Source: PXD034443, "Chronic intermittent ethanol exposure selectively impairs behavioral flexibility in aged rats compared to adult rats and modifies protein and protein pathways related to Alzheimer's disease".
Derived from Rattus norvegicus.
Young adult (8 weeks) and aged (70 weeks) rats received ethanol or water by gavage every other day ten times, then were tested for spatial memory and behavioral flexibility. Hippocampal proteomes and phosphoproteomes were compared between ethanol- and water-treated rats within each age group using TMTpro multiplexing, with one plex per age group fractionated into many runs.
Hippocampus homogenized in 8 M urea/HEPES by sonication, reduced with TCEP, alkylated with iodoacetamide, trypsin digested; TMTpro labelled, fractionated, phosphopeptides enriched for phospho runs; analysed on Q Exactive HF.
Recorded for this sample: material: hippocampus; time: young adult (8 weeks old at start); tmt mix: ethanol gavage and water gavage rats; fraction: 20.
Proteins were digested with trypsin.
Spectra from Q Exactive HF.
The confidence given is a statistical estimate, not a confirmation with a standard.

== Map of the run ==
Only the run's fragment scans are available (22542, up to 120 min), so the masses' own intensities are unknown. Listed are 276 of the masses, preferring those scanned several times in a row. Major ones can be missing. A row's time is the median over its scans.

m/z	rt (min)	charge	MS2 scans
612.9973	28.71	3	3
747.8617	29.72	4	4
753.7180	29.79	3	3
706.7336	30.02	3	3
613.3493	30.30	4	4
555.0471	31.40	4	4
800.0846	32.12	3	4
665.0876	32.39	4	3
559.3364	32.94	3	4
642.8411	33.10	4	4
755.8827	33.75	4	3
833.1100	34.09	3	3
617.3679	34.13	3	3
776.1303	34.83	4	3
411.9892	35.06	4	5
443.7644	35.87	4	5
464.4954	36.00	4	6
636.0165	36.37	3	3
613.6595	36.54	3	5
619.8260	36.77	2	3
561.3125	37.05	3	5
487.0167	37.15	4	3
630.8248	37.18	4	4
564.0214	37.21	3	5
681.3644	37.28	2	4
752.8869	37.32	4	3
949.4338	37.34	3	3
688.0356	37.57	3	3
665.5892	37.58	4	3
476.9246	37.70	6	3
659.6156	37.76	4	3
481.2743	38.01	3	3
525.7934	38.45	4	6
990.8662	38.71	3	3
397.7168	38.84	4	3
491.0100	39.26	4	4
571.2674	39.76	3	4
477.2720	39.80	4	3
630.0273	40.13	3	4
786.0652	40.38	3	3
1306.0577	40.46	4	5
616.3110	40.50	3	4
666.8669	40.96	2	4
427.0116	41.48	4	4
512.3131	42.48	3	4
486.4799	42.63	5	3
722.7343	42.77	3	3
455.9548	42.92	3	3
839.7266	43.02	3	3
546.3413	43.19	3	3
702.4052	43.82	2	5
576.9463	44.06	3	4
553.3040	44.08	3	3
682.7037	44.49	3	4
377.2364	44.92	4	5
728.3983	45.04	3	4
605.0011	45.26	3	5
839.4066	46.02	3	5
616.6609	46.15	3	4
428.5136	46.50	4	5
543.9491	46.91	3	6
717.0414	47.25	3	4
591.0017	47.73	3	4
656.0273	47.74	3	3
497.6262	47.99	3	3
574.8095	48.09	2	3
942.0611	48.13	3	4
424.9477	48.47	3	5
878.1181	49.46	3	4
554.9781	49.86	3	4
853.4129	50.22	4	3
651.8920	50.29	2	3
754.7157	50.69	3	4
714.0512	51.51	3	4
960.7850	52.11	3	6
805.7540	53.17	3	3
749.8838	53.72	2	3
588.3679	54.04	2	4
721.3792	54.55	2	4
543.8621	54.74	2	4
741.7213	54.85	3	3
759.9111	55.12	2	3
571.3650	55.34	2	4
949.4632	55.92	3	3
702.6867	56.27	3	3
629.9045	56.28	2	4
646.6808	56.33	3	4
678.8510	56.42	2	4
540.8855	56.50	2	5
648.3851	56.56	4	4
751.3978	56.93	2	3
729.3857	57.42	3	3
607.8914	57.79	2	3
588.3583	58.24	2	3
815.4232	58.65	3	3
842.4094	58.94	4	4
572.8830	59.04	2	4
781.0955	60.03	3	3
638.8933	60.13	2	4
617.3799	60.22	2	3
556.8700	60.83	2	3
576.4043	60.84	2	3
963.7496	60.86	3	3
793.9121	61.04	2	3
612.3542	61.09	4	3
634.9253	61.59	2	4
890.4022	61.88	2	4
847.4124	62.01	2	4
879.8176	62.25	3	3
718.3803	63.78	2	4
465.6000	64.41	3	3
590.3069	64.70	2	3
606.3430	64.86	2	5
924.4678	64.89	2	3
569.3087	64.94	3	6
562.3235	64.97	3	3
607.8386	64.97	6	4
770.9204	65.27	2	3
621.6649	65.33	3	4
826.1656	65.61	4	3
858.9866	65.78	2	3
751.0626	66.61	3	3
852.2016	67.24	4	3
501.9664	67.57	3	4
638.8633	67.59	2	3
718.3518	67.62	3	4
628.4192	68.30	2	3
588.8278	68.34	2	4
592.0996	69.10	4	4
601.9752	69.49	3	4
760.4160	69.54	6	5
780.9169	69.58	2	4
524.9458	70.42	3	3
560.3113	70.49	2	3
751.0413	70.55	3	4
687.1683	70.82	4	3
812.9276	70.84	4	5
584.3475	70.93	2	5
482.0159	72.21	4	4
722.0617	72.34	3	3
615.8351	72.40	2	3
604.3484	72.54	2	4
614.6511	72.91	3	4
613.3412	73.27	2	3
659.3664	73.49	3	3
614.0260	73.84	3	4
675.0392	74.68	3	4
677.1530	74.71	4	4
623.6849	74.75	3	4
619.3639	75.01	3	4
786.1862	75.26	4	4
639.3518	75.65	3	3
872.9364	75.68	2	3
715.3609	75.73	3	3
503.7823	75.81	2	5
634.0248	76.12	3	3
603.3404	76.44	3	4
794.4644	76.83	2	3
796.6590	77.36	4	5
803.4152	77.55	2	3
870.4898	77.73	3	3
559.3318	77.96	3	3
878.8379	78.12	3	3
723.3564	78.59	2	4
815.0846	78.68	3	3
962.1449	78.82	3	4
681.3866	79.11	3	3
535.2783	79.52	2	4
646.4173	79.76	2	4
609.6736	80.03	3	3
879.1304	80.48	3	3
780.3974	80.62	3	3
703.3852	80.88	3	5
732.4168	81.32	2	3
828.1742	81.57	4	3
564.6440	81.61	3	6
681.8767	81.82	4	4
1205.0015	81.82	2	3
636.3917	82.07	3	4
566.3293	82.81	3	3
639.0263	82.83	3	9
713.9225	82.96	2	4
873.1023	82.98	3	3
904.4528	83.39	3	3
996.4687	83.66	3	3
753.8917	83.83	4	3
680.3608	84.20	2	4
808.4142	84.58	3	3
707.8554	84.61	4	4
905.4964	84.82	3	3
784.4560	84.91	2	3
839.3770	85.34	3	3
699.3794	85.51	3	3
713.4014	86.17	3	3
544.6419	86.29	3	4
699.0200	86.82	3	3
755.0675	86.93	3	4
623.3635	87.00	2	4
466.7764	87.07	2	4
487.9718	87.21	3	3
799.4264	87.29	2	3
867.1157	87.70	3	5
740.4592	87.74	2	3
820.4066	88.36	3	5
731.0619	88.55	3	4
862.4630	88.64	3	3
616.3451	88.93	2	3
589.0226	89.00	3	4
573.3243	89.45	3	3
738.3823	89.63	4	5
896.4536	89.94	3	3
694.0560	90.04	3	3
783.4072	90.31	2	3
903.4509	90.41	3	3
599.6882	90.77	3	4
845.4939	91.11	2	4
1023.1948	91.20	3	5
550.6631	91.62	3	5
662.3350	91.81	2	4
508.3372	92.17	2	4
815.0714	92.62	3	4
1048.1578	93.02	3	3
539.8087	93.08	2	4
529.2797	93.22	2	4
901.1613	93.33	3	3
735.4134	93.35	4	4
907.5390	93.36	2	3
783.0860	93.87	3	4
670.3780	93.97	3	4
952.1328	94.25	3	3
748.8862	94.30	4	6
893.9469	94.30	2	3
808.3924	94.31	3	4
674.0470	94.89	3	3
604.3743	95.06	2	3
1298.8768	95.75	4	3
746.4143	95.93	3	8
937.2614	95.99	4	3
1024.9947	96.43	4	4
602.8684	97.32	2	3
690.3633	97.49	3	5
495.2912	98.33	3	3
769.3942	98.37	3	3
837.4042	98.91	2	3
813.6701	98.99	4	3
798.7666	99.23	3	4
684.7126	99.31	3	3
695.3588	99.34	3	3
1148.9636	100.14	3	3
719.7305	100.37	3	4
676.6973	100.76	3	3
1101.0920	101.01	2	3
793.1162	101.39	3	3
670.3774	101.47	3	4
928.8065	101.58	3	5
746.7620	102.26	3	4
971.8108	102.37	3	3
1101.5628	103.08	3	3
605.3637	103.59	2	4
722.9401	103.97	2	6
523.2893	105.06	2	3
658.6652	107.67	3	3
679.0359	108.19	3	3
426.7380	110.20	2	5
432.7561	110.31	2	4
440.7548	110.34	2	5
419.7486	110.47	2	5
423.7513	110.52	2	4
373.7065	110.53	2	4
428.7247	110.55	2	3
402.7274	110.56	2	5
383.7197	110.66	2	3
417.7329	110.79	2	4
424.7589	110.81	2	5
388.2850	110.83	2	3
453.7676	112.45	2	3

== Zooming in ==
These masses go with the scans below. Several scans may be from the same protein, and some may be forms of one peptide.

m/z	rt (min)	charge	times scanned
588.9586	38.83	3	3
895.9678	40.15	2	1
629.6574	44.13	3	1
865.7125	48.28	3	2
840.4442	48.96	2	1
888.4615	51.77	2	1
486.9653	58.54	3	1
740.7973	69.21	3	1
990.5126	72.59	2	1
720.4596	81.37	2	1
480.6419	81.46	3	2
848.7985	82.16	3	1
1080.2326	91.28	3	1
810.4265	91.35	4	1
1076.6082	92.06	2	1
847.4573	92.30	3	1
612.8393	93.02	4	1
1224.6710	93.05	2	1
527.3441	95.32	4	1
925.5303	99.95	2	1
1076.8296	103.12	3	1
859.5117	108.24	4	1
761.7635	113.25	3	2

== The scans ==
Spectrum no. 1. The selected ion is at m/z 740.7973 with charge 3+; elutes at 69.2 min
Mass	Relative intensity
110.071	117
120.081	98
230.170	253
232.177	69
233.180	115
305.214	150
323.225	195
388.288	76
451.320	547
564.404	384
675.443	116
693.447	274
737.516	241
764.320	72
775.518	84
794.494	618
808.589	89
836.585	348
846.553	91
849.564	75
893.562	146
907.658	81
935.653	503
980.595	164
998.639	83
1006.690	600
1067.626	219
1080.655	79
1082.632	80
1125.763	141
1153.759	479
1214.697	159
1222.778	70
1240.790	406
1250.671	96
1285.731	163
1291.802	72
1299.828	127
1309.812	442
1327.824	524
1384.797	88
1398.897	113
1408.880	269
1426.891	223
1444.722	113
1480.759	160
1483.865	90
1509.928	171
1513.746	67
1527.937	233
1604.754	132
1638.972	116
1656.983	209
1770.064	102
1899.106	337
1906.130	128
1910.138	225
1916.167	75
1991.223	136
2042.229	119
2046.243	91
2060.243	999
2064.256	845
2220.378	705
Assignments: y1+ +K[TMTpro] at 451.320; y2+ +L at 564.404; y3+ +E at 693.447; y4+ +T at 794.494; y5+ +V at 893.562; y6+ +S at 980.595; y7+ +S at 1067.626; y8+ +F at 1214.697; y9+ +A at 1285.731; y10+ +V at 1384.797; y11+ +V at 1483.865; b1+ +[TMTpro]-K[TMTpro] at 737.516; b2+ +V at 836.585; b3+ +V at 935.653; b4+ +A at 1006.690; b5+ +F at 1153.759; b6+ +S at 1240.790; b7+ +S at 1327.824; b8+ +V at 1426.891; b9+ +T at 1527.937; b10+ +E at 1656.983; b11+ +L at 1770.064; b6-H2O+ at 1222.778; b7-H2O+ at 1309.812; b8-H2O+ at 1408.880; b9-H2O+ at 1509.928; b10-H2O+ at 1638.972; a2+ at 808.589; a3+ at 907.658; a5+ at 1125.763; a7+ at 1299.828; a8+ at 1398.897; prec+ at 2220.378; Imm-F at 120.081; whole tag at 305.214
Call: [TMTpro]-K[TMTpro]VVAFSSVTELK[TMTpro] (confidence 99%)
From: ATP-dependent 6-phosphofructokinase, liver type (Pfkl, P30835)

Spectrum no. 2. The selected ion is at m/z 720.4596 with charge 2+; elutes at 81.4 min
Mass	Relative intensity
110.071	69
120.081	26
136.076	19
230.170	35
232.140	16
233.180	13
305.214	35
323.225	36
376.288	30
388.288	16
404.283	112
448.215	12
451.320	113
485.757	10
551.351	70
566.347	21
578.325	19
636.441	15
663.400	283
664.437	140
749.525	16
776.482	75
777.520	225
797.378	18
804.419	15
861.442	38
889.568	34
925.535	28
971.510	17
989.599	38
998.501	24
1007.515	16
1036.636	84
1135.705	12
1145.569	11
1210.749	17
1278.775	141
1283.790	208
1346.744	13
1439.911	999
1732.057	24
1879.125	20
Assignments: y1+ +K[TMTpro] at 451.320; y2+ +D at 566.347; y3+ +P at 663.400; y4+ +L at 776.482; y5+ +L at 889.568; y6+ +F at 1036.636; b1+ +[TMTpro]-V at 404.283; b2+ +F at 551.351; b3+ +L at 664.437; b4+ +L at 777.520; b6+ +PD at 989.599; a1+ at 376.288; a3+ at 636.441; a4+ at 749.525; prec+ at 1439.911; Imm-F at 120.081; whole tag at 305.214
Call: [TMTpro]-VFLLPDK[TMTpro] (confidence 99%)
From: Synaptotagmin-1 (Syt1, P21707) (or a close relative)

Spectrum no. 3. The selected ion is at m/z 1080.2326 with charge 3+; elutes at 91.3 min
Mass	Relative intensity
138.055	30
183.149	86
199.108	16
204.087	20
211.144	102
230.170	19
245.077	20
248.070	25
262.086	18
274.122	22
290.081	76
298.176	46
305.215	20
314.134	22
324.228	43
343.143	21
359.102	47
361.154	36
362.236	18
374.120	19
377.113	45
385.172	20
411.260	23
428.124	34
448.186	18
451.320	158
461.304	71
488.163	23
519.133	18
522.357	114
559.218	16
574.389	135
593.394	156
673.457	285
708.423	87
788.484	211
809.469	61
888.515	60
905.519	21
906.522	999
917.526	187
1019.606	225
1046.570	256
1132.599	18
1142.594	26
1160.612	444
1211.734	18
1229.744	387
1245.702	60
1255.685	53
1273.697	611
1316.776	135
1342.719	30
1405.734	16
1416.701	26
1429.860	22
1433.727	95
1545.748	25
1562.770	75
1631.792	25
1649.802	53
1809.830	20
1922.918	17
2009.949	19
Assignments: y1+ +K[TMTpro] at 451.320; y2+ +A at 522.357; y3+ +A at 593.394; y4+ +D at 708.423; y5+ +T at 809.469; y6+ +P at 906.522; y7+ +L at 1019.606; y9+ +PI at 1229.744; y10+ +S at 1316.776; y11+ +L at 1429.860; b1+ +[TMTpro]-G at 362.236; b2+ +V at 461.304; b3+ +L at 574.389; b4+ +V at 673.457; b5+ +D at 788.484; b6+ +E at 917.526; b7+ +E at 1046.570; b8+ +N at 1160.612; b9+ +I at 1273.697; b10+ +C[Carbamidomethyl] at 1433.727; b11+ +E at 1562.770; b12+ +S at 1649.802; b13+ +C[Carbamidomethyl] at 1809.830; b14+ +L at 1922.918; b15+ +S at 2009.949; y6-H2O+ at 888.515; y9-H2O+ at 1211.734; b8-H2O+ at 1142.594; b9-H2O+ at 1255.685; b10-NH3+ at 1416.701; b11-NH3+ at 1545.748; b12-H2O+ at 1631.792; a9+ at 1245.702; a10+ at 1405.734; int. PI-CO at 183.149; int. PT at 199.108; int. PI at 211.144; int. DE at 245.077; int. SC[Carbamidomethyl] at 248.070; int. C[Carbamidomethyl]E-CO at 262.086; int. IC[Carbamidomethyl] at 274.122; int. C[Carbamidomethyl]E at 290.081; int. LSP at 298.176; int. PTD at 314.134; int. PIL at 324.228; int. SC[Carbamidomethyl]L-H2O at 343.143; int. C[Carbamidomethyl]ES-H2O at 359.102; int. SC[Carbamidomethyl]L at 361.154; int. DEE at 374.120; int. C[Carbamidomethyl]ES at 377.113; int. PTDA at 385.172; int. LSPI at 411.260; int. SC[Carbamidomethyl]LS at 448.186; int. DEEN at 488.163; whole tag at 305.215
Call: [TMTpro]-GVLVDEENIC[Carbamidomethyl]ESC[Carbamidomethyl]LSPILPTDAAK[TMTpro] (confidence 99%)
From: Vacuolar protein sorting-associated protein 41 homolog (Vps41, A0A8I5ZWM9)

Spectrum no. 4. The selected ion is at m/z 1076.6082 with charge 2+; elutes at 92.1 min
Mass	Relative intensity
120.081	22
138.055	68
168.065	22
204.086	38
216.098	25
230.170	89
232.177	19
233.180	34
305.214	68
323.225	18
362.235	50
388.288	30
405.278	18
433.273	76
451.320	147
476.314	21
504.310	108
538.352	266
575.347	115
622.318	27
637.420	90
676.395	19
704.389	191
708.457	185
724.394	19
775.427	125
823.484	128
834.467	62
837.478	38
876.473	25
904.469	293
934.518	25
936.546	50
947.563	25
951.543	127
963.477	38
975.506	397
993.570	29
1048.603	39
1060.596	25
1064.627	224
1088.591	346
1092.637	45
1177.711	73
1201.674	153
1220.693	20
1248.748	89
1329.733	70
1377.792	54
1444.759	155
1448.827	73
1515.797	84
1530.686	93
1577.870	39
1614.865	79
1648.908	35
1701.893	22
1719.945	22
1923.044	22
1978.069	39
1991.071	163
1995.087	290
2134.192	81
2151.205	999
Assignments: y1+ +K[TMTpro] at 451.320; y2+ +S at 538.352; y3+ +V at 637.420; y4+ +A at 708.457; y5+ +D at 823.484; y6+ +Q at 951.543; y7+ +L at 1064.627; y8+ +I at 1177.711; y9+ +A at 1248.748; y10+ +E at 1377.792; y11+ +A at 1448.827; y12+ +E at 1577.870; y13+ +A at 1648.908; y14+ +A at 1719.945; b1+ +[TMTpro]-G at 362.235; b2+ +A at 433.273; b3+ +A at 504.310; b4+ +A at 575.347; b5+ +E at 704.389; b6+ +A at 775.427; b7+ +E at 904.469; b8+ +A at 975.506; b9+ +I at 1088.591; b10+ +L at 1201.674; b11+ +Q at 1329.733; b12+ +D at 1444.759; b13+ +A at 1515.797; b14+ +V at 1614.865; b15+ +S at 1701.893; y6-NH3+ at 934.518; a2+ at 405.278; a3+ at 476.314; a5+ at 676.395; a7+ at 876.473; a9+ at 1060.596; whole tag at 305.214
Call: [TMTpro]-GAAAEAEAILQDAVSK[TMTpro] (confidence 99%)
From: Huntingtin interacting protein 1 related (Hip1r, F1LML7)

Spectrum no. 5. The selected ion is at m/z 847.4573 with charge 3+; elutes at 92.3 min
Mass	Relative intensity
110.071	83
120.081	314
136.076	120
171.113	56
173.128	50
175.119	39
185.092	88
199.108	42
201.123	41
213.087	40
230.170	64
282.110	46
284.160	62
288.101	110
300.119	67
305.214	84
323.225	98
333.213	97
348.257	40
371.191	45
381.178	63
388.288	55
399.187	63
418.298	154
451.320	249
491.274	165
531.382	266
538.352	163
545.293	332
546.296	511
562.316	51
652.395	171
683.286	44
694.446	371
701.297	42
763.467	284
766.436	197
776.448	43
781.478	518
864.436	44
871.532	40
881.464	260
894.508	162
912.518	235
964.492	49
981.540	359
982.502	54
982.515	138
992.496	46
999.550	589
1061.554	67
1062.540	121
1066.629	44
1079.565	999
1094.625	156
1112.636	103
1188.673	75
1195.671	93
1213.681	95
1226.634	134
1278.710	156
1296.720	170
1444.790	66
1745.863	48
Assignments: y1+ +K[TMTpro] at 451.320; y2+ +S at 538.352; y3+ +N at 652.395; y4+ +N at 766.436; y5+ +N[Deamidated] at 881.464; y6+ +T at 982.515; y7+ +P at 1079.565; y8+ +F at 1226.634; b1+ +[TMTpro]-L at 418.298; b2+ +I at 531.382; b3+ +Y at 694.446; b4+ +S at 781.478; b5+ +M at 912.518; b6+ +S at 999.550; b7+ +L at 1112.636; b8+ +T at 1213.681; y5-NH3+ at 864.436; y7-H2O+ at 1061.554; y7-NH3+ at 1062.540; b4-H2O+ at 763.467; b5-H2O+ at 894.508; b6-H2O+ at 981.540; b7-H2O+ at 1094.625; b8-H2O+ at 1195.671; b9-H2O+ at 1296.720; int. PT-CO at 171.113; int. SL-CO at 173.128; int. PT at 199.108; int. SL at 201.123; Imm-F at 120.081; Imm-Y at 136.076; whole tag at 305.214
Call: [TMTpro]-LIYSMSLTTFPTN[Deamidated]NNSK[TMTpro] (confidence 95%)
From: NADH-ubiquinone oxidoreductase chain 2 (ND2, Q5UAJ8)

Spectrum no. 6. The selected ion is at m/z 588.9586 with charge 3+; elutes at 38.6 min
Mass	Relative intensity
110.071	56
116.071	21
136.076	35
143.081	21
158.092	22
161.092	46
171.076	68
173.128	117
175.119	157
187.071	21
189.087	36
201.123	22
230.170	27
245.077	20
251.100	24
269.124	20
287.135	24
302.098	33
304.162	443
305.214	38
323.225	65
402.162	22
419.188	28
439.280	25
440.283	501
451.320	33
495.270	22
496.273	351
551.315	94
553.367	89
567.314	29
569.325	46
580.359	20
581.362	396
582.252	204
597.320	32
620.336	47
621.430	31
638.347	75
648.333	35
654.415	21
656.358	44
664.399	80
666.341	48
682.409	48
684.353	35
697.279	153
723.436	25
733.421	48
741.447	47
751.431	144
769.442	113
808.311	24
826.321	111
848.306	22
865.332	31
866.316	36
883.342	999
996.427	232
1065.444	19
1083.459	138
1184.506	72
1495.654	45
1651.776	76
Assignments: y1+ +R at 175.119; y2+ +E at 304.162; y3+ +D at 419.188; y4+ +Y at 582.252; y5+ +D at 697.279; y6+ +E at 826.321; y7+ +G at 883.342; y8+ +I at 996.427; y9+ +S at 1083.459; y10+ +T at 1184.506; b2+ +[TMTpro]-IY at 581.362; b3+ +T at 682.409; b4+ +S at 769.442; y1-NH3+ at 158.092; y2-NH3+ at 287.135; y3-NH3+ at 402.162; y6-H2O+ at 808.311; y7-H2O+ at 865.332; y7-NH3+ at 866.316; y9-H2O+ at 1065.444; b3-H2O+ at 664.399; b4-H2O+ at 751.431; a2+ at 553.367; a3+ at 654.415; a4+ at 741.447; int. TS-CO at 161.092; int. TS-H2O at 171.076; int. SI-CO at 173.128; int. GE at 187.071; int. TS at 189.087; int. SI at 201.123; int. ED at 245.077; int. GED at 302.098; Imm-Y at 136.076; whole tag at 305.214
Call: [TMTpro]-IYTSIGEDYDER (confidence 99%)
From: Prohibitin 1 (Phb1, P67779)

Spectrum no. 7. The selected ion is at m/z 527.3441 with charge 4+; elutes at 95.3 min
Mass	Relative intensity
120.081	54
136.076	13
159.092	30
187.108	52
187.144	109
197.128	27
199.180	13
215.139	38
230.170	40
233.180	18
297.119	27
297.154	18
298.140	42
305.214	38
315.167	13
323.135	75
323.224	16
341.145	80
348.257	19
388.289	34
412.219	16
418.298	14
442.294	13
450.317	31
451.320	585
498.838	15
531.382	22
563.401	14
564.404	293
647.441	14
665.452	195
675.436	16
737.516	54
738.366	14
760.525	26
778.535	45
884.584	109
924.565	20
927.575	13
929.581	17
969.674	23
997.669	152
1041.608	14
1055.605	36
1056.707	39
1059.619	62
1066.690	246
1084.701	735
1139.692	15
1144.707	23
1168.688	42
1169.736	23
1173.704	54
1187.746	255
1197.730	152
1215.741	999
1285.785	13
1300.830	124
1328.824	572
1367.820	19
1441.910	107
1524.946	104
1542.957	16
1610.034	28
Assignments: y1+ +K[TMTpro] at 451.320; y2+ +L at 564.404; y3+ +T at 665.452; y4+ +L at 778.535; b1+ +[TMTpro]-K[TMTpro] at 737.516; b2+ +F at 884.584; b3+ +L at 997.669; b4+ +S at 1084.701; b5+ +M at 1215.741; b6+ +L at 1328.824; b7+ +L at 1441.910; b8+ +T at 1542.957; y3-H2O+ at 647.441; y4-H2O+ at 760.525; b4-H2O+ at 1066.690; b5-H2O+ at 1197.730; b8-H2O+ at 1524.946; a3+ at 969.674; a4+ at 1056.707; a5+ at 1187.746; a6+ at 1300.830; int. LT-CO at 187.144; int. LT-H2O at 197.128; int. LT at 215.139; Imm-F at 120.081; whole tag at 305.214
Call: [TMTpro]-K[TMTpro]FLSMLLTLK[TMTpro] (confidence 99%)
From: Long-chain-fatty-acid--CoA ligase ACSBG1 (Acsbg1, Q924N5) (or a close relative)

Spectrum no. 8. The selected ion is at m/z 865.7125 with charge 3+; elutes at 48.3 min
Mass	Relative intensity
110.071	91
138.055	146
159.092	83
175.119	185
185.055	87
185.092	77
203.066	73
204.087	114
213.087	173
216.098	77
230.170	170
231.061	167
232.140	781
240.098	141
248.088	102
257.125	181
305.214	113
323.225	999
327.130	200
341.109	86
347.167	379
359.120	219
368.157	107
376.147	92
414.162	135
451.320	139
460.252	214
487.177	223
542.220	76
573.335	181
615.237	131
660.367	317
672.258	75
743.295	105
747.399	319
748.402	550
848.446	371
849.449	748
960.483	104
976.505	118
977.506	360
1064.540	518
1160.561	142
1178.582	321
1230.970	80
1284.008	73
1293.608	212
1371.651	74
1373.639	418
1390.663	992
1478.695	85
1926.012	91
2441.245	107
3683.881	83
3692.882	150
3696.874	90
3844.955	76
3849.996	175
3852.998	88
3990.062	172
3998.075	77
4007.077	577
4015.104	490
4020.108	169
Assignments: y1+ +R at 175.119; y2+ +G at 232.140; y3+ +D at 347.167; y4+ +I at 460.252; y5+ +L at 573.335; y6+ +S at 660.367; y7+ +S at 747.399; y8+ +T at 848.446; y9+ +Q at 976.505; b2+ +DD at 231.061; b3+ +Q at 359.120; b4+ +Q at 487.177; b5+ +Q at 615.237; b6+ +G at 672.258; b7+ +A at 743.295; y11-NH3+ at 1160.561; y13-H2O+ at 1371.651; b3-H2O+ at 341.109; a2+ at 203.066; int. GAS at 216.098; int. QGA at 257.125; int. PDN at 327.130; int. SPDN at 414.162; int. PDNSQ at 542.220
Call: DDQQQGASMGTSPDNSQTSSLIDGR (confidence 99%)
From: Long-chain-fatty-acid--CoA ligase ACSBG1 (Acsbg1, Q924N5)

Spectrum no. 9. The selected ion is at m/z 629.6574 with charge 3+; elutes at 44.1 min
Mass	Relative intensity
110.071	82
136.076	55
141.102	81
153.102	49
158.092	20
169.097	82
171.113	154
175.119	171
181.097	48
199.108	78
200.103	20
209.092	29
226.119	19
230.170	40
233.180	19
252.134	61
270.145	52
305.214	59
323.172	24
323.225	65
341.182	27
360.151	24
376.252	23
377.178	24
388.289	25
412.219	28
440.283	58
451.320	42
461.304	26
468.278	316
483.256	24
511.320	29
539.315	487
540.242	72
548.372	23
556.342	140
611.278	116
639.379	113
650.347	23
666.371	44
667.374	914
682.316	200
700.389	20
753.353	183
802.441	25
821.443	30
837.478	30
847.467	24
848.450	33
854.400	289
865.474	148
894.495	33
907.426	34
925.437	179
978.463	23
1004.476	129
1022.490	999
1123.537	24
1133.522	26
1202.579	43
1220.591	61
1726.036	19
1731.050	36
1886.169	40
Assignments: y1+ +R at 175.119; y3+ +SD at 377.178; y4+ +Y at 540.242; y5+ +A at 611.278; y6+ +A at 682.316; y7+ +A at 753.353; y8+ +T at 854.400; y9+ +A at 925.437; y10+ +P at 1022.490; y11+ +T at 1123.537; y12+ +P at 1220.591; b1+ +[TMTpro]-Y at 468.278; b2+ +A at 539.315; b3+ +Q at 667.374; b5+ +PT at 865.474; y1-NH3+ at 158.092; y3-NH3+ at 360.151; y9-H2O+ at 907.426; y10-H2O+ at 1004.476; y12-H2O+ at 1202.579; b3-NH3+ at 650.347; b5-H2O+ at 847.467; b5-NH3+ at 848.450; a1+ at 440.283; a2+ at 511.320; a3+ at 639.379; a5+ at 837.478; int. PA-CO at 141.102; int. PA at 169.097; int. PT-CO at 171.113; int. PT-H2O at 181.097; int. PT at 199.108; int. AQ at 200.103; int. QP at 226.119; int. TPA-H2O at 252.134; int. TPA at 270.145; int. PATA at 341.182; int. PATAA at 412.219; int. PATAAA at 483.256; Imm-Y at 136.076; whole tag at 305.214
Call: [TMTpro]-YAQPTPATAAAYSDR (confidence 99%)
From: RNA binding protein fox-1 homolog 1 (Rbfox1, A0ABK0LAL5)

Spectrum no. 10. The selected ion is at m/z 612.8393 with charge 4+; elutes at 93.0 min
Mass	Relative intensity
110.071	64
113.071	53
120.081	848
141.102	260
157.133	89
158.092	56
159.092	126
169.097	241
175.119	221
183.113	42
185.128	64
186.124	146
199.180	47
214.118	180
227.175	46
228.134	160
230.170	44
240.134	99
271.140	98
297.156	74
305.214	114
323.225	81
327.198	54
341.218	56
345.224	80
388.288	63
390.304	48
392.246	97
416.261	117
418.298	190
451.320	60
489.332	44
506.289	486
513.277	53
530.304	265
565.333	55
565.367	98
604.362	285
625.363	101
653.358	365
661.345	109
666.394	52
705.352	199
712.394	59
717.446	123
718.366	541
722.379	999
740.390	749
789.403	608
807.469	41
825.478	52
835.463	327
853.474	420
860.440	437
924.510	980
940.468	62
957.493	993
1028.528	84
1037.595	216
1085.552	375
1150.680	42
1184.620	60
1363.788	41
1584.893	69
Assignments: y1+ +R at 175.119; y3+ +AV at 345.224; y4+ +A at 416.261; y5+ +N at 530.304; y6+ +M at 661.345; y7+ +G at 718.366; y8+ +A at 789.403; y9+ +A at 860.440; y10+ +P at 957.493; y11+ +A at 1028.528; y12+ +G at 1085.552; y13+ +V at 1184.620; b1+ +[TMTpro]-S at 392.246; b2+ +N at 506.289; b3+ +F at 653.358; b4+ +S at 740.390; b5+ +L at 853.474; b6+ +A at 924.510; b7+ +I at 1037.595; b8+ +L at 1150.680; b10+ +NV at 1363.788; y1-NH3+ at 158.092; y5-NH3+ at 513.277; y10-NH3+ at 940.468; b4-H2O+ at 722.379; b5-H2O+ at 835.463; a3+ at 625.363; a4+ at 712.394; a5+ at 825.478; int. AP-CO at 141.102; int. LA-CO at 157.133; int. AP at 169.097; int. LA at 185.128; int. NV-CO at 186.124; int. IL-CO at 199.180; int. NV at 214.118; int. IL at 227.175; int. LN at 228.134; int. APA at 240.134; int. NVG at 271.140; int. GAPA at 297.156; int. ILN at 341.218; Imm-F at 120.081; whole tag at 305.214
Call: [TMTpro]-SNFSLAILNVGAPAAGMNAAVR (confidence 99%)
From: ATP-dependent 6-phosphofructokinase, liver type (Pfkl, P30835)

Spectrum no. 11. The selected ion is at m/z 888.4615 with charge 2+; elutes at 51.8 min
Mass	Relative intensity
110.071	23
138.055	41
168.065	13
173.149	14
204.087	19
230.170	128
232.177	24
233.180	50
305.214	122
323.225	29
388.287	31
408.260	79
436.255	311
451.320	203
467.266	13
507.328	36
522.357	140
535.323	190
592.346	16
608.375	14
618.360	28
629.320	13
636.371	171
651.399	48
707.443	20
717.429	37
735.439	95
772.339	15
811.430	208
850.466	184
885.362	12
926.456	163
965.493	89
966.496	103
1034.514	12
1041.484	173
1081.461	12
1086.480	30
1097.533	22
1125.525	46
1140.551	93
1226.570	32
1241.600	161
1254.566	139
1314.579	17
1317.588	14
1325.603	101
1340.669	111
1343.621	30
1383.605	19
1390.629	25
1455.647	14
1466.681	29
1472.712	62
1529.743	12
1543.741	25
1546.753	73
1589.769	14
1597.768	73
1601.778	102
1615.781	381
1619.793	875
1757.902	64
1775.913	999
Assignments: y1+ +K[TMTpro] at 451.320; y2+ +A at 522.357; y3+ +E at 651.399; y4+ +C[Carbamidomethyl] at 811.430; y5+ +D at 926.456; y6+ +N[Deamidated] at 1041.484; y7+ +V at 1140.551; y8+ +T at 1241.600; y9+ +V at 1340.669; b1+ +[TMTpro]-M at 436.255; b2+ +V at 535.323; b3+ +T at 636.371; b4+ +V at 735.439; b5+ +N[Deamidated] at 850.466; b6+ +D at 965.493; b7+ +C[Carbamidomethyl] at 1125.525; b8+ +E at 1254.566; b9+ +A at 1325.603; b3-H2O+ at 618.360; b4-H2O+ at 717.429; a1+ at 408.260; a2+ at 507.328; a3+ at 608.375; a4+ at 707.443; a7+ at 1097.533; a8+ at 1226.570; prec+ at 1775.913; whole tag at 305.214; b6+ isotope at 966.496
Call: [TMTpro]-MVTVN[Deamidated]DC[Carbamidomethyl]EAK[TMTpro] (confidence 99%)
From: Sodium- and chloride-dependent GABA transporter 3 (Slc6a11, P31647)

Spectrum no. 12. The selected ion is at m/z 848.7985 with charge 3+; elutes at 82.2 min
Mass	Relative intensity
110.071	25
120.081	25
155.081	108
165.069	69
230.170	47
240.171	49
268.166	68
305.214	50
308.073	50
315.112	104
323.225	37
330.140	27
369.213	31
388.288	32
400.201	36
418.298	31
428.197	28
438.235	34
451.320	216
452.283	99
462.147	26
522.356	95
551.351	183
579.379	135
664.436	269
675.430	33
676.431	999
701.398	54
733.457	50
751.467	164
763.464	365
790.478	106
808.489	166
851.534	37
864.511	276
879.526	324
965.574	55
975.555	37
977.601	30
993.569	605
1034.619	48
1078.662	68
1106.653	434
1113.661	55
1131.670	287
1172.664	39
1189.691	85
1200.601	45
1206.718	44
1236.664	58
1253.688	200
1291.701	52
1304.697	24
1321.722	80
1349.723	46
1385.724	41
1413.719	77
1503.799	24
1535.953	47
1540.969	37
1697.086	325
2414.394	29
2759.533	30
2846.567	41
Assignments: y1+ +K[TMTpro] at 451.320; y2+ +A at 522.356; y3+ +G at 579.379; y4+ +P at 676.431; y5+ +S at 763.464; y6+ +T at 864.511; y7+ +L at 977.601; y8+ +G at 1034.619; y9+ +P at 1131.670; y10+ +C[Carbamidomethyl] at 1291.701; b1+ +[TMTpro]-F at 452.283; b2+ +V at 551.351; b3+ +L at 664.436; b4+ +S at 751.467; b5+ +G at 808.489; b6+ +A at 879.526; b7+ +N at 993.569; b8+ +I at 1106.653; b9+ +M[Oxidation] at 1253.688; b10+ +C[Carbamidomethyl] at 1413.719; y9-H2O+ at 1113.661; b4-H2O+ at 733.457; b5-H2O+ at 790.478; b7-H2O+ at 975.555; b9-CH4SO+ at 1189.691; b9-NH3+ at 1236.664; b10-CH4SO+ at 1349.723; b12-CH4SO+ at 1503.799; a6+ at 851.534; a7+ at 965.574; a8+ at 1078.662; a10+ at 1385.724; int. PG at 155.081; int. PGL at 268.166; int. M[Oxidation]C[Carbamidomethyl] at 308.073; int. C[Carbamidomethyl]PG at 315.112; int. SGAN at 330.140; int. PGLT at 369.213; int. C[Carbamidomethyl]PGL at 428.197; int. M[Oxidation]C[Carbamidomethyl]PG at 462.147; Imm-F at 120.081; whole tag at 305.214
Call: [TMTpro]-FVLSGANIM[Oxidation]C[Carbamidomethyl]PGLTSPGAK[TMTpro] (confidence 99%)
From: Malignant T-cell-amplified sequence 1 (Mcts1, Q4G009)

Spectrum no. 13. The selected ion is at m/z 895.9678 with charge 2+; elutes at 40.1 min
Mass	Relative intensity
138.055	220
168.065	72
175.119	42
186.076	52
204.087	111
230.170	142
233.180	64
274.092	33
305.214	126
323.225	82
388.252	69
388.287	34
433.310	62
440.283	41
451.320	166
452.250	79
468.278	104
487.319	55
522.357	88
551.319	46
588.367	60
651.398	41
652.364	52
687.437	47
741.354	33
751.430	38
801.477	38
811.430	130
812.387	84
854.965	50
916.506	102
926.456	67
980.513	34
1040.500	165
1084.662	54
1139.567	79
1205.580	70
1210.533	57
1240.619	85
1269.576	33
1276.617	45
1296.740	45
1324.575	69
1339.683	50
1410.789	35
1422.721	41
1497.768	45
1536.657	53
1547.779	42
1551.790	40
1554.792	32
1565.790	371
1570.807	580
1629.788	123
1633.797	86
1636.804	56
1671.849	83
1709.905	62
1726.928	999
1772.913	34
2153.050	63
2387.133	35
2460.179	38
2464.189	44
Compared with scan 11, this peptide measures about 15.01 Da heavier. The peaks in common include that scan's y1+, y2+, y3+, y4+ and y5+. Moved by the same mass: that scan's b6+ to 980.513, b8+ to 1269.576.
Assignments: y1+ +K[TMTpro] at 451.320; y2+ +A at 522.357; y3+ +E at 651.398; y4+ +C[Carbamidomethyl] at 811.430; y5+ +D at 926.456; y6+ +N at 1040.500; y7+ +V at 1139.567; y8+ +T at 1240.619; y9+ +V at 1339.683; b1+ +[TMTpro]-M[Oxidation] at 452.250; b2+ +V at 551.319; b3+ +T at 652.364; b4+ +V at 751.430; b6+ +ND at 980.513; b8+ +C[Carbamidomethyl]E at 1269.576; y1-H2O+ at 433.310; b2-CH4SO+ at 487.319; b3-CH4SO+ at 588.367; b4-CH4SO+ at 687.437; b5-CH4SO+ at 801.477; b6-CH4SO+ at 916.506; b8-CH4SO+ at 1205.580; b9-CH4SO+ at 1276.617; whole tag at 305.214
Call: [TMTpro]-M[Oxidation]VTVNDC[Carbamidomethyl]EAK[TMTpro] (confidence 99%)
From: Sodium- and chloride-dependent GABA transporter 3 (Slc6a11, P31647)

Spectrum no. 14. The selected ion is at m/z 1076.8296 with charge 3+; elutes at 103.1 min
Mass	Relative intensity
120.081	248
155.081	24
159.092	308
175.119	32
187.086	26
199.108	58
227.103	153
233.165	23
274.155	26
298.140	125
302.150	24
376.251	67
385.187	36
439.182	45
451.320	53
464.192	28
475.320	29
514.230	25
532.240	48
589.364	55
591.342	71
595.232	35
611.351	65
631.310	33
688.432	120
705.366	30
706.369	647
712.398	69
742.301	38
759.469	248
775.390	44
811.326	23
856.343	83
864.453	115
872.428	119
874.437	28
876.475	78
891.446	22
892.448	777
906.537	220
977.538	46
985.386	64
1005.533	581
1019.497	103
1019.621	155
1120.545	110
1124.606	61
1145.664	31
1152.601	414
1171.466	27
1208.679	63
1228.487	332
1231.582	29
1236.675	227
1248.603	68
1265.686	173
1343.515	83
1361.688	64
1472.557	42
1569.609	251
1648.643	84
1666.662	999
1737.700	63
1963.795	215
Assignments: y1+ +R at 175.119; y3+ +C[Carbamidomethyl]E at 464.192; y4+ +M at 595.232; y5+ +F at 742.301; y6+ +N at 856.343; y7+ +E at 985.386; y8+ +W at 1171.466; y9+ +G at 1228.487; y10+ +D at 1343.515; y11+ +E at 1472.557; y12+ +P at 1569.609; y13+ +P at 1666.662; y14+ +A at 1737.700; y16+ +PE at 1963.795; b1+ +[TMTpro]-A at 376.251; b4+ +SGA at 591.342; b5+ +D at 706.369; b6+ +W at 892.448; b7+ +L at 1005.533; b8+ +F at 1152.601; b9+ +I at 1265.686; y13-H2O+ at 1648.643; b6-H2O+ at 874.437; a6+ at 864.453; a7+ at 977.538; a8+ at 1124.606; int. PE-CO at 199.108; int. PE at 227.103; int. PEA at 298.140; int. PPED at 439.182; Imm-F at 120.081; Imm-W at 159.092
Call: [TMTpro]-ASGADWLFIPEAPPEDGWENFMC[Carbamidomethyl]ER (confidence 99%)
From: ATP-dependent 6-phosphofructokinase, liver type (Pfkl, P30835)

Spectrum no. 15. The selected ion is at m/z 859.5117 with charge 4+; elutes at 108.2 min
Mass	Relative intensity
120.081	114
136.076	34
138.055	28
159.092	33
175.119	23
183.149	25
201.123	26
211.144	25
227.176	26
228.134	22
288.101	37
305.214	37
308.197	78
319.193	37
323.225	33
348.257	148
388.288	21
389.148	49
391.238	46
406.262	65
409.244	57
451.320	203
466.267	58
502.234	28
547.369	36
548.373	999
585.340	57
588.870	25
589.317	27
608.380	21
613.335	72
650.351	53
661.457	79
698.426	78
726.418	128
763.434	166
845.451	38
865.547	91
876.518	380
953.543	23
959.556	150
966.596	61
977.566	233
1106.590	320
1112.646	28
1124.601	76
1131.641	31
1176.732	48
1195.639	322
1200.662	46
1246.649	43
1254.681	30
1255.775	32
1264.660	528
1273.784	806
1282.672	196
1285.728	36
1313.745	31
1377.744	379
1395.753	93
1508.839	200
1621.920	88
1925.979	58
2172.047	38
Assignments: y1+ +K[TMTpro] at 451.320; y2+ +P at 548.373; y3+ +L at 661.457; y5+ +GF at 865.547; y6+ +T at 966.596; y8+ +PL at 1176.732; y8++ at 588.870; y9+ +P at 1273.784; b1+ +[TMTpro]-T at 406.262; b3+ +PM[Oxidation] at 650.351; b4+ +I at 763.434; b5+ +L at 876.518; b6+ +T at 977.566; b7+ +M[Oxidation] at 1124.601; b8+ +A at 1195.639; b9+ +S at 1282.672; b10+ +I at 1395.753; b11+ +I at 1508.839; b12+ +L at 1621.920; y9-H2O+ at 1255.775; b6-H2O+ at 959.556; b7-H2O+ at 1106.590; b8-CH4SO+ at 1131.641; b9-H2O+ at 1264.660; b10-H2O+ at 1377.744; a9+ at 1254.681; int. LP-CO at 183.149; int. SI at 201.123; int. LP at 211.144; int. IL at 227.176; int. LGG at 228.134; int. LPP at 308.197; int. PPLT at 409.244; int. PPLTG at 466.267; int. PPLTGF at 613.335; Imm-F at 120.081; whole tag at 305.214
Call: [TMTpro]-TPM[Oxidation]ILTM[Oxidation]ASIILLSLGGLPPLTGFLPK[TMTpro] (confidence 99%)
From: NADH-ubiquinone oxidoreductase chain 2 (ND2, Q5UAJ8)

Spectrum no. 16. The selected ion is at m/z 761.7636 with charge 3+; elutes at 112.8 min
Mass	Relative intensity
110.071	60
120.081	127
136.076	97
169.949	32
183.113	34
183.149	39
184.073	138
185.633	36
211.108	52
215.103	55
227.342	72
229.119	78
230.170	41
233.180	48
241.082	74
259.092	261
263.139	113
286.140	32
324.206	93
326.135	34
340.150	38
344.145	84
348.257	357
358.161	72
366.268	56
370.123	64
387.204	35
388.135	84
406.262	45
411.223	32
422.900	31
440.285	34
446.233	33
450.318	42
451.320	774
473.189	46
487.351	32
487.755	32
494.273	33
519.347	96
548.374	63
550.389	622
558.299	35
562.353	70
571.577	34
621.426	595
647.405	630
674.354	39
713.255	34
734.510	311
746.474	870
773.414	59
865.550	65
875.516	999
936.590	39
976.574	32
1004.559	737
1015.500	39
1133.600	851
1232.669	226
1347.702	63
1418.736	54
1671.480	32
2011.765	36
Assignments: y1+ +K[TMTpro] at 451.320; y2+ +V at 550.389; y3+ +A at 621.426; y4+ +L at 734.510; y5+ +M at 865.550; y6+ +A at 936.590; b1+ +[TMTpro]-T at 406.262; b2+ +L at 519.347; b3+ +Q at 647.405; b4+ +V at 746.474; b5+ +E at 875.516; b6+ +E at 1004.559; b7+ +E at 1133.600; b8+ +V at 1232.669; b9+ +D at 1347.702; b10+ +A at 1418.736; int. VE-H2O at 211.108; int. VD at 215.103; int. VE at 229.119; int. EE-H2O at 241.082; int. EE at 259.092; int. VDA at 286.140; int. EVD-H2O at 326.135; int. VEE-H2O at 340.150; int. EVD at 344.145; int. VEE at 358.161; int. EEE-H2O at 370.123; int. AMLA at 387.204; int. EEE at 388.135; int. EEVD at 473.189
Call: [TMTpro]-TLQVEEEVDAMLAVK[TMTpro] (confidence 99%)
From: Synaptotagmin-1 (Syt1, P21707)

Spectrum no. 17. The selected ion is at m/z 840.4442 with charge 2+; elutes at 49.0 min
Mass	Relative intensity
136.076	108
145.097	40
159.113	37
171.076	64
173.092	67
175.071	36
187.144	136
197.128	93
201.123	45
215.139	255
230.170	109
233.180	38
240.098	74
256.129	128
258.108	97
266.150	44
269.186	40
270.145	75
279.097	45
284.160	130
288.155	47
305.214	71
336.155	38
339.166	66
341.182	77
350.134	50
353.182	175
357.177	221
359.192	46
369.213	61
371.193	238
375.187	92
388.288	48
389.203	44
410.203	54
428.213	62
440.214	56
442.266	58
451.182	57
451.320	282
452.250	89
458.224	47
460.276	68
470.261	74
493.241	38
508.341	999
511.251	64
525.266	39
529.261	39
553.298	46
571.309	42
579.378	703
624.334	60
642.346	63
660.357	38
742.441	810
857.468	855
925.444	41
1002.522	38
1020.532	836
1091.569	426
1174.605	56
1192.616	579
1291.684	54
Assignments: y1+ +K[TMTpro] at 451.320; y2+ +G at 508.341; y3+ +A at 579.378; y4+ +Y at 742.441; y5+ +D at 857.468; y6+ +Y at 1020.532; y7+ +A at 1091.569; y8+ +T at 1192.616; y9+ +V at 1291.684; b2+ +LT at 215.139; b4+ +SS at 389.203; b7+ +VTA at 660.357; y6-H2O+ at 1002.522; y8-H2O+ at 1174.605; b2-H2O+ at 197.128; b3-H2O+ at 284.160; b4-H2O+ at 371.193; b5-H2O+ at 470.261; b6-H2O+ at 571.309; b7-H2O+ at 642.346; a2+ at 187.144; int. TA-CO at 145.097; int. TA at 173.092; int. SS at 175.071; int. VT at 201.123; int. SVT-H2O at 270.145; int. YD at 279.097; int. SVT at 288.155; int. TAY at 336.155; int. AYD at 350.134; int. SVTA at 359.192; int. TSSV at 375.187; int. TAYD at 451.182; Imm-Y at 136.076; whole tag at 305.214
Call: LTSSVTAYDYAGK[TMTpro] (confidence 99%)
From: Cytochrome c oxidase subunit 7A2-like, mitochondrial (Cox7a2l_predicted, A6H9M3)

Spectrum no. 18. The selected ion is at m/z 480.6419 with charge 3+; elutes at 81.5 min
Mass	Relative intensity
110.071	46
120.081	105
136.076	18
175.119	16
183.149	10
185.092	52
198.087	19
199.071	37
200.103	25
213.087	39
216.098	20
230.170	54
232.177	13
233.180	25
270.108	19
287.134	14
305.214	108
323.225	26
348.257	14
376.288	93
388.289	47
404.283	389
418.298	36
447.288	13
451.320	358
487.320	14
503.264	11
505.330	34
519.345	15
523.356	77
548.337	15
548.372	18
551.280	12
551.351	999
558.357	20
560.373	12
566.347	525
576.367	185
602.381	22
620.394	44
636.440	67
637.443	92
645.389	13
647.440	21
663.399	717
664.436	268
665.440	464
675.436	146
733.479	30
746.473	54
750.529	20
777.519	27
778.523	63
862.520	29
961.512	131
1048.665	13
The same neutral mass as scan 2, at another charge and at about the same time. Recurring here: that scan's b1+, b2+, b3+, b4+, y1+, y2+ and y3+.
Assignments: y1+ +K[TMTpro] at 451.320; y2+ +D at 566.347; y3+ +P at 663.399; b1+ +[TMTpro]-V at 404.283; b2+ +F at 551.351; b3+ +L at 664.436; b4+ +L at 777.519; y2-H2O+ at 548.337; y3-H2O+ at 645.389; a1+ at 376.288; a2+ at 523.356; a3+ at 636.440; int. PD-CO at 185.092; int. PD at 213.087; Imm-F at 120.081; whole tag at 305.214
Call: [TMTpro]-VFLLPDK[TMTpro] (confidence 99%)
From: Synaptotagmin-1 (Syt1, P21707) (or a close relative)

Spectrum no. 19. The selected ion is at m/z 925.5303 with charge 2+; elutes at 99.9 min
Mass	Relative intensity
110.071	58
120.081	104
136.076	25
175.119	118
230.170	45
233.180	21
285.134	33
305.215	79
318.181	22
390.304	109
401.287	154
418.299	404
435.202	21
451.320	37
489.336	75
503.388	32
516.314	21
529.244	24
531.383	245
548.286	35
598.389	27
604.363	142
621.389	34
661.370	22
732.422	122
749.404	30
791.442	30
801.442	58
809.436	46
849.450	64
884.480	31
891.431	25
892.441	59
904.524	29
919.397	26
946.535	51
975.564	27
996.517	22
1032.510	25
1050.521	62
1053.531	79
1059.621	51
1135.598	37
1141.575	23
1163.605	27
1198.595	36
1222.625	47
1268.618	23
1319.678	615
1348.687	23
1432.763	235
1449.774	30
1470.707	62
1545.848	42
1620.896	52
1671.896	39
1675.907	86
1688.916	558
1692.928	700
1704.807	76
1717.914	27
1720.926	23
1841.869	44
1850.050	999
Assignments: y1+ +R at 175.119; y3+ +LI at 401.287; y4+ +D at 516.314; y6+ +FQ at 791.442; y7+ +L at 904.524; y8+ +A at 975.564; y9+ +C[Carbamidomethyl] at 1135.598; y10+ +S at 1222.625; y11+ +P at 1319.678; y12+ +L at 1432.763; b1+ +[TMTpro]-L at 418.299; b2+ +L at 531.383; b6+ at 946.535; b7+ +L at 1059.621; b10+ +FQD at 1449.774; a1+ at 390.304; a2+ at 503.388; prec+ at 1850.050; int. PSC[Carbamidomethyl]AL at 529.244; Imm-F at 120.081; whole tag at 305.215
Call: [TMTpro]-LLPSC[Carbamidomethyl]ALFQDLIR (confidence 99%)
From: Polyprenal reductase (Srd5a3, Q5RJM1)
Likely also present: [TMTpro]-LADQC[Carbamidomethyl]TGLQGFLVFHSFGGGTGSGFTSLLMER [z=4] - y3+ at 435.202; b2+ at 489.336; y4+ at 548.286; b3+ at 604.363; y5+ at 661.370; b4+ at 732.422; y7+ at 849.450; y8+ at 996.517; b7+ at 1050.521; b8+ at 1163.605; b10+ at 1348.687

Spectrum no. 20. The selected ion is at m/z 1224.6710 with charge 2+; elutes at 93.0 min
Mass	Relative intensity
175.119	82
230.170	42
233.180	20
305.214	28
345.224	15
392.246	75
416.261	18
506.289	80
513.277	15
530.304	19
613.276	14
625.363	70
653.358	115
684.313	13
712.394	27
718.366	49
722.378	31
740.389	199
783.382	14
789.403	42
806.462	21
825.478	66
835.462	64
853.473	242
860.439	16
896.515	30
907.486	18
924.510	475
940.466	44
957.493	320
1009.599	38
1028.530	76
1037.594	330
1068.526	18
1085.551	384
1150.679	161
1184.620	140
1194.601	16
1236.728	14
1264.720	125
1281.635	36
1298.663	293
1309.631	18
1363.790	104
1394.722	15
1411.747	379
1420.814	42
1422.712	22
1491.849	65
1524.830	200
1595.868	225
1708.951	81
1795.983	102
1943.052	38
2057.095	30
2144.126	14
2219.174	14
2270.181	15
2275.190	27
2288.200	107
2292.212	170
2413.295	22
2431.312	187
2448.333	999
The same neutral mass as scan 10, at another charge and at about the same time. Shared peaks include scan 10's y5+, y7+, y8+, y9+, y10+, y11+, y12+ and y13+.
Assignments: y1+ +R at 175.119; y3+ +AV at 345.224; y4+ +A at 416.261; y5+ +N at 530.304; y7+ +GM at 718.366; y8+ +A at 789.403; y9+ +A at 860.439; y10+ +P at 957.493; y11+ +A at 1028.530; y12+ +G at 1085.551; y13+ +V at 1184.620; y14+ +N at 1298.663; y15+ +L at 1411.747; y16+ +I at 1524.830; y17+ +A at 1595.868; y18+ +L at 1708.951; y19+ +S at 1795.983; y20+ +F at 1943.052; y21+ +N at 2057.095; b1+ +[TMTpro]-S at 392.246; b2+ +N at 506.289; b3+ +F at 653.358; b4+ +S at 740.389; b5+ +L at 853.473; b6+ +A at 924.510; b7+ +I at 1037.594; b8+ +L at 1150.679; b9+ +N at 1264.720; b10+ +V at 1363.790; b11+ +G at 1420.814; b12+ +A at 1491.849; y5-NH3+ at 513.277; y10-NH3+ at 940.466; y12-NH3+ at 1068.526; y14-NH3+ at 1281.635; y15-NH3+ at 1394.722; b4-H2O+ at 722.378; b5-H2O+ at 835.462; b6-NH3+ at 907.486; a3+ at 625.363; a4+ at 712.394; a5+ at 825.478; a6+ at 896.515; a7+ at 1009.599; a9+ at 1236.728; prec+ at 2448.333; whole tag at 305.214
Call: [TMTpro]-SNFSLAILNVGAPAAGMNAAVR (confidence 99%)
From: ATP-dependent 6-phosphofructokinase, liver type (Pfkl, P30835)

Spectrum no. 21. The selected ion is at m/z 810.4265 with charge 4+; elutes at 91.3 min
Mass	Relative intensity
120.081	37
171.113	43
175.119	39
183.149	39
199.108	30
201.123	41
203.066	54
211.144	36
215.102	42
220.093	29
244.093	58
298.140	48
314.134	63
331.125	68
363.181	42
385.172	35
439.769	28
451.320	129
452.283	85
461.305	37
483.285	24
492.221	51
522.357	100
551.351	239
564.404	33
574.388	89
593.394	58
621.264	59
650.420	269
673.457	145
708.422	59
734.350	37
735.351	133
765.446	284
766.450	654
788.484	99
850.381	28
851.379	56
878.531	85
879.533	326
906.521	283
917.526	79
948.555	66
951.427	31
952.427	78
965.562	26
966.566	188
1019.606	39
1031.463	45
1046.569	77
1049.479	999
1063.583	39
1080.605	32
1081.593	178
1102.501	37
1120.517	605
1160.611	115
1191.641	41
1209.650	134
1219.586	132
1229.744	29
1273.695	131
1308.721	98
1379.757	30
Same neutral mass as scan 3, at another charge and at about the same time. Shared peaks include that scan's b9+, y1+, y2+, y3+, y4+, y6+, y7+ and y9+.
Assignments: y1+ +K[TMTpro] at 451.320; y2+ +A at 522.357; y3+ +A at 593.394; y4+ +D at 708.422; y6+ +PT at 906.521; y7+ +L at 1019.606; y9+ +PI at 1229.744; b2+ +[TMTpro]-GV at 461.305; b3+ +L at 574.388; b4+ +V at 673.457; b5+ +D at 788.484; b6+ +E at 917.526; b7+ +E at 1046.569; b8+ +N at 1160.611; b9+ +I at 1273.695; int. PTD at 314.134; int. PTDA at 385.172
Call: [TMTpro]-GVLVDEENIC[Carbamidomethyl]ESC[Carbamidomethyl]LSPILPTDAAK[TMTpro] (confidence 99%)
From: Vacuolar protein sorting-associated protein 41 homolog (Vps41, A0A8I5ZWM9)

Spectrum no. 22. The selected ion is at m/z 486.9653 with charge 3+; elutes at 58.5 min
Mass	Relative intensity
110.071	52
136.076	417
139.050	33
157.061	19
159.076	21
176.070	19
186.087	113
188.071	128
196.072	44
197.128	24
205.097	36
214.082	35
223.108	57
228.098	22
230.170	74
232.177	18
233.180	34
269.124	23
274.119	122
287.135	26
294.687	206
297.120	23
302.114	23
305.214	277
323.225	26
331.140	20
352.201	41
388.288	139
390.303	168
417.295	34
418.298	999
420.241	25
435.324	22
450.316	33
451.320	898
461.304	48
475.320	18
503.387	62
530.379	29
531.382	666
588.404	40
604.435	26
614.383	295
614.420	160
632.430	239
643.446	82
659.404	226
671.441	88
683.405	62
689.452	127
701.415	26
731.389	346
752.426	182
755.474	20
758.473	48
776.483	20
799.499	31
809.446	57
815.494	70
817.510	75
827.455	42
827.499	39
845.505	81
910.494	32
Assignments: y1+ +K[TMTpro] at 451.320; y2+ +Y at 614.383; y3+ +S[Dehydrated] at 683.405; y5+ +GS at 827.455; b1+ +[TMTpro]-L at 418.298; b2+ +L at 531.382; b3+ +T at 632.430; b4+ +G at 689.452; b5+ +S at 776.483; b6+ +S[Dehydrated] at 845.505; y4-H2O+ at 752.426; y5-H2O+ at 809.446; y6-H2O+ at 910.494; b3-H2O+ at 614.420; b4-H2O+ at 671.441; b5-H2O+ at 758.473; b6-H2O+ at 827.499; a1+ at 390.303; a2+ at 503.387; a3+ at 604.435; a6+ at 817.510; int. SS[Dehydrated]-H2O at 139.050; int. SS[Dehydrated] at 157.061; int. TG at 159.076; int. GSS[Dehydrated]-H2O at 196.072; int. GSS[Dehydrated] at 214.082; Imm-Y at 136.076; whole tag at 305.214
Call: [TMTpro]-LLTGSS[Dehydrated]YK[TMTpro] (confidence 65%); else [TMTpro]-LLTGS[Dehydrated]SYK[TMTpro] (confidence 25%)
The site of the modification is ambiguous.
From: CB1 cannabinoid receptor-interacting protein 1 (Cnrip1, Q5M7A7)

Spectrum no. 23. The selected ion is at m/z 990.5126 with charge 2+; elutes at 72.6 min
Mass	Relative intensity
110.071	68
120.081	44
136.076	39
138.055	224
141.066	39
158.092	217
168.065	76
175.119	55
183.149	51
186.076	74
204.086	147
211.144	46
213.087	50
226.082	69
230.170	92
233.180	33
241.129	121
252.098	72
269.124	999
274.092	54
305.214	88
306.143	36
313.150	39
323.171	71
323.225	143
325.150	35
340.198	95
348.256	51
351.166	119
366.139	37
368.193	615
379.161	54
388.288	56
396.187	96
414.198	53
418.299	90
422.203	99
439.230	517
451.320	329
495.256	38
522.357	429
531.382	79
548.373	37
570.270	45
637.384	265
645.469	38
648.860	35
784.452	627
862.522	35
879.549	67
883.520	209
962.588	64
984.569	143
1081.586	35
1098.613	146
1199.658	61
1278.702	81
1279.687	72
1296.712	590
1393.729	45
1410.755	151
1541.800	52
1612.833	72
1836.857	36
Assignments: -
Call: none found

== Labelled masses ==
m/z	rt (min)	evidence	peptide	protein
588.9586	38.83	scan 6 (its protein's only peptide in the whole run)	[TMTpro]-IYTSIGEDYDER	Phb1 (rests on one peptide)
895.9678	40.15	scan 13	[TMTpro]-M[Oxidation]VTVNDC[Carbamidomethyl]EAK[TMTpro]	Slc6a11
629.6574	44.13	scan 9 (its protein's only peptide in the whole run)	[TMTpro]-YAQPTPATAAAYSDR	Rbfox1 (rests on one peptide)
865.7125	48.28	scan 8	DDQQQGASMGTSPDNSQTSSLIDGR	Acsbg1
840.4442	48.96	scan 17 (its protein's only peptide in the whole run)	LTSSVTAYDYAGK[TMTpro]	Cytochrome c oxidase subunit 7A2-like, mitochondrial (A6H9M3) (rests on one peptide)
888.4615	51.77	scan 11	[TMTpro]-MVTVN[Deamidated]DC[Carbamidomethyl]EAK[TMTpro]	Slc6a11
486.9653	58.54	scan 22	[TMTpro]-LLTGSS[Dehydrated]YK[TMTpro] (site uncertain)	Cnrip1
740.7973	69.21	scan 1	[TMTpro]-K[TMTpro]VVAFSSVTELK[TMTpro]	Pfkl
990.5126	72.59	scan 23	unassigned	-
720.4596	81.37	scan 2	[TMTpro]-VFLLPDK[TMTpro]	Syt1 (or a close relative)
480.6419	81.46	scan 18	[TMTpro]-VFLLPDK[TMTpro]	Syt1 (or a close relative)
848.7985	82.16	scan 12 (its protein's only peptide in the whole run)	[TMTpro]-FVLSGANIM[Oxidation]C[Carbamidomethyl]PGLTSPGAK[TMTpro]	Mcts1 (rests on one peptide)
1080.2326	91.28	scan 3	[TMTpro]-GVLVDEENIC[Carbamidomethyl]ESC[Carbamidomethyl]LSPILPTDAAK[TMTpro]	Vps41
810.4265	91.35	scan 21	[TMTpro]-GVLVDEENIC[Carbamidomethyl]ESC[Carbamidomethyl]LSPILPTDAAK[TMTpro]	Vps41
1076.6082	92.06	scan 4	[TMTpro]-GAAAEAEAILQDAVSK[TMTpro]	Hip1r
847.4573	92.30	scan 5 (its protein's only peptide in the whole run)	[TMTpro]-LIYSMSLTTFPTN[Deamidated]NNSK[TMTpro]	ND2 (rests on one peptide)
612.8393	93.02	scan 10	[TMTpro]-SNFSLAILNVGAPAAGMNAAVR	Pfkl
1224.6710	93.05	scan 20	[TMTpro]-SNFSLAILNVGAPAAGMNAAVR	Pfkl
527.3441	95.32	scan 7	[TMTpro]-K[TMTpro]FLSMLLTLK[TMTpro]	Acsbg1 (or a close relative)
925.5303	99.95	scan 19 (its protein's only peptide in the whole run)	[TMTpro]-LLPSC[Carbamidomethyl]ALFQDLIR	Srd5a3 (rests on one peptide)
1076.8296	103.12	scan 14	[TMTpro]-ASGADWLFIPEAPPEDGWENFMC[Carbamidomethyl]ER	Pfkl
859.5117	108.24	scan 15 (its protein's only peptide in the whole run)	[TMTpro]-TPM[Oxidation]ILTM[Oxidation]ASIILLSLGGLPPLTGFLPK[TMTpro]	ND2 (rests on one peptide)
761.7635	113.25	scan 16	[TMTpro]-TLQVEEEVDAMLAVK[TMTpro]	Syt1

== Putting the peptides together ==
- Scans 1, 10, 14 and 20: 3 peptides of ATP-dependent 6-phosphofructokinase, liver type (Pfkl, P30835). These scans cover residues 222-246, 398-419 and 715-726 of its 780 residues.
- Scans 2, 16 and 18: 2 peptides of Synaptotagmin-1 (Syt1, P21707). These scans cover residues 183-189 and 406-420 of its 421 residues. 1 of the peptides could also come from a close relative.
- Scans 5 and 15: 2 peptides of NADH-ubiquinone oxidoreductase chain 2 (ND2, Q5UAJ8). These scans cover residues 237-263 and 296-312 of its 345 residues.
- Scans 7 and 8: 2 peptides of Long-chain-fatty-acid--CoA ligase ACSBG1 (Acsbg1, Q924N5). These scans cover residues 23-47 and 602-611 of its 721 residues. 1 of the peptides could also come from a close relative.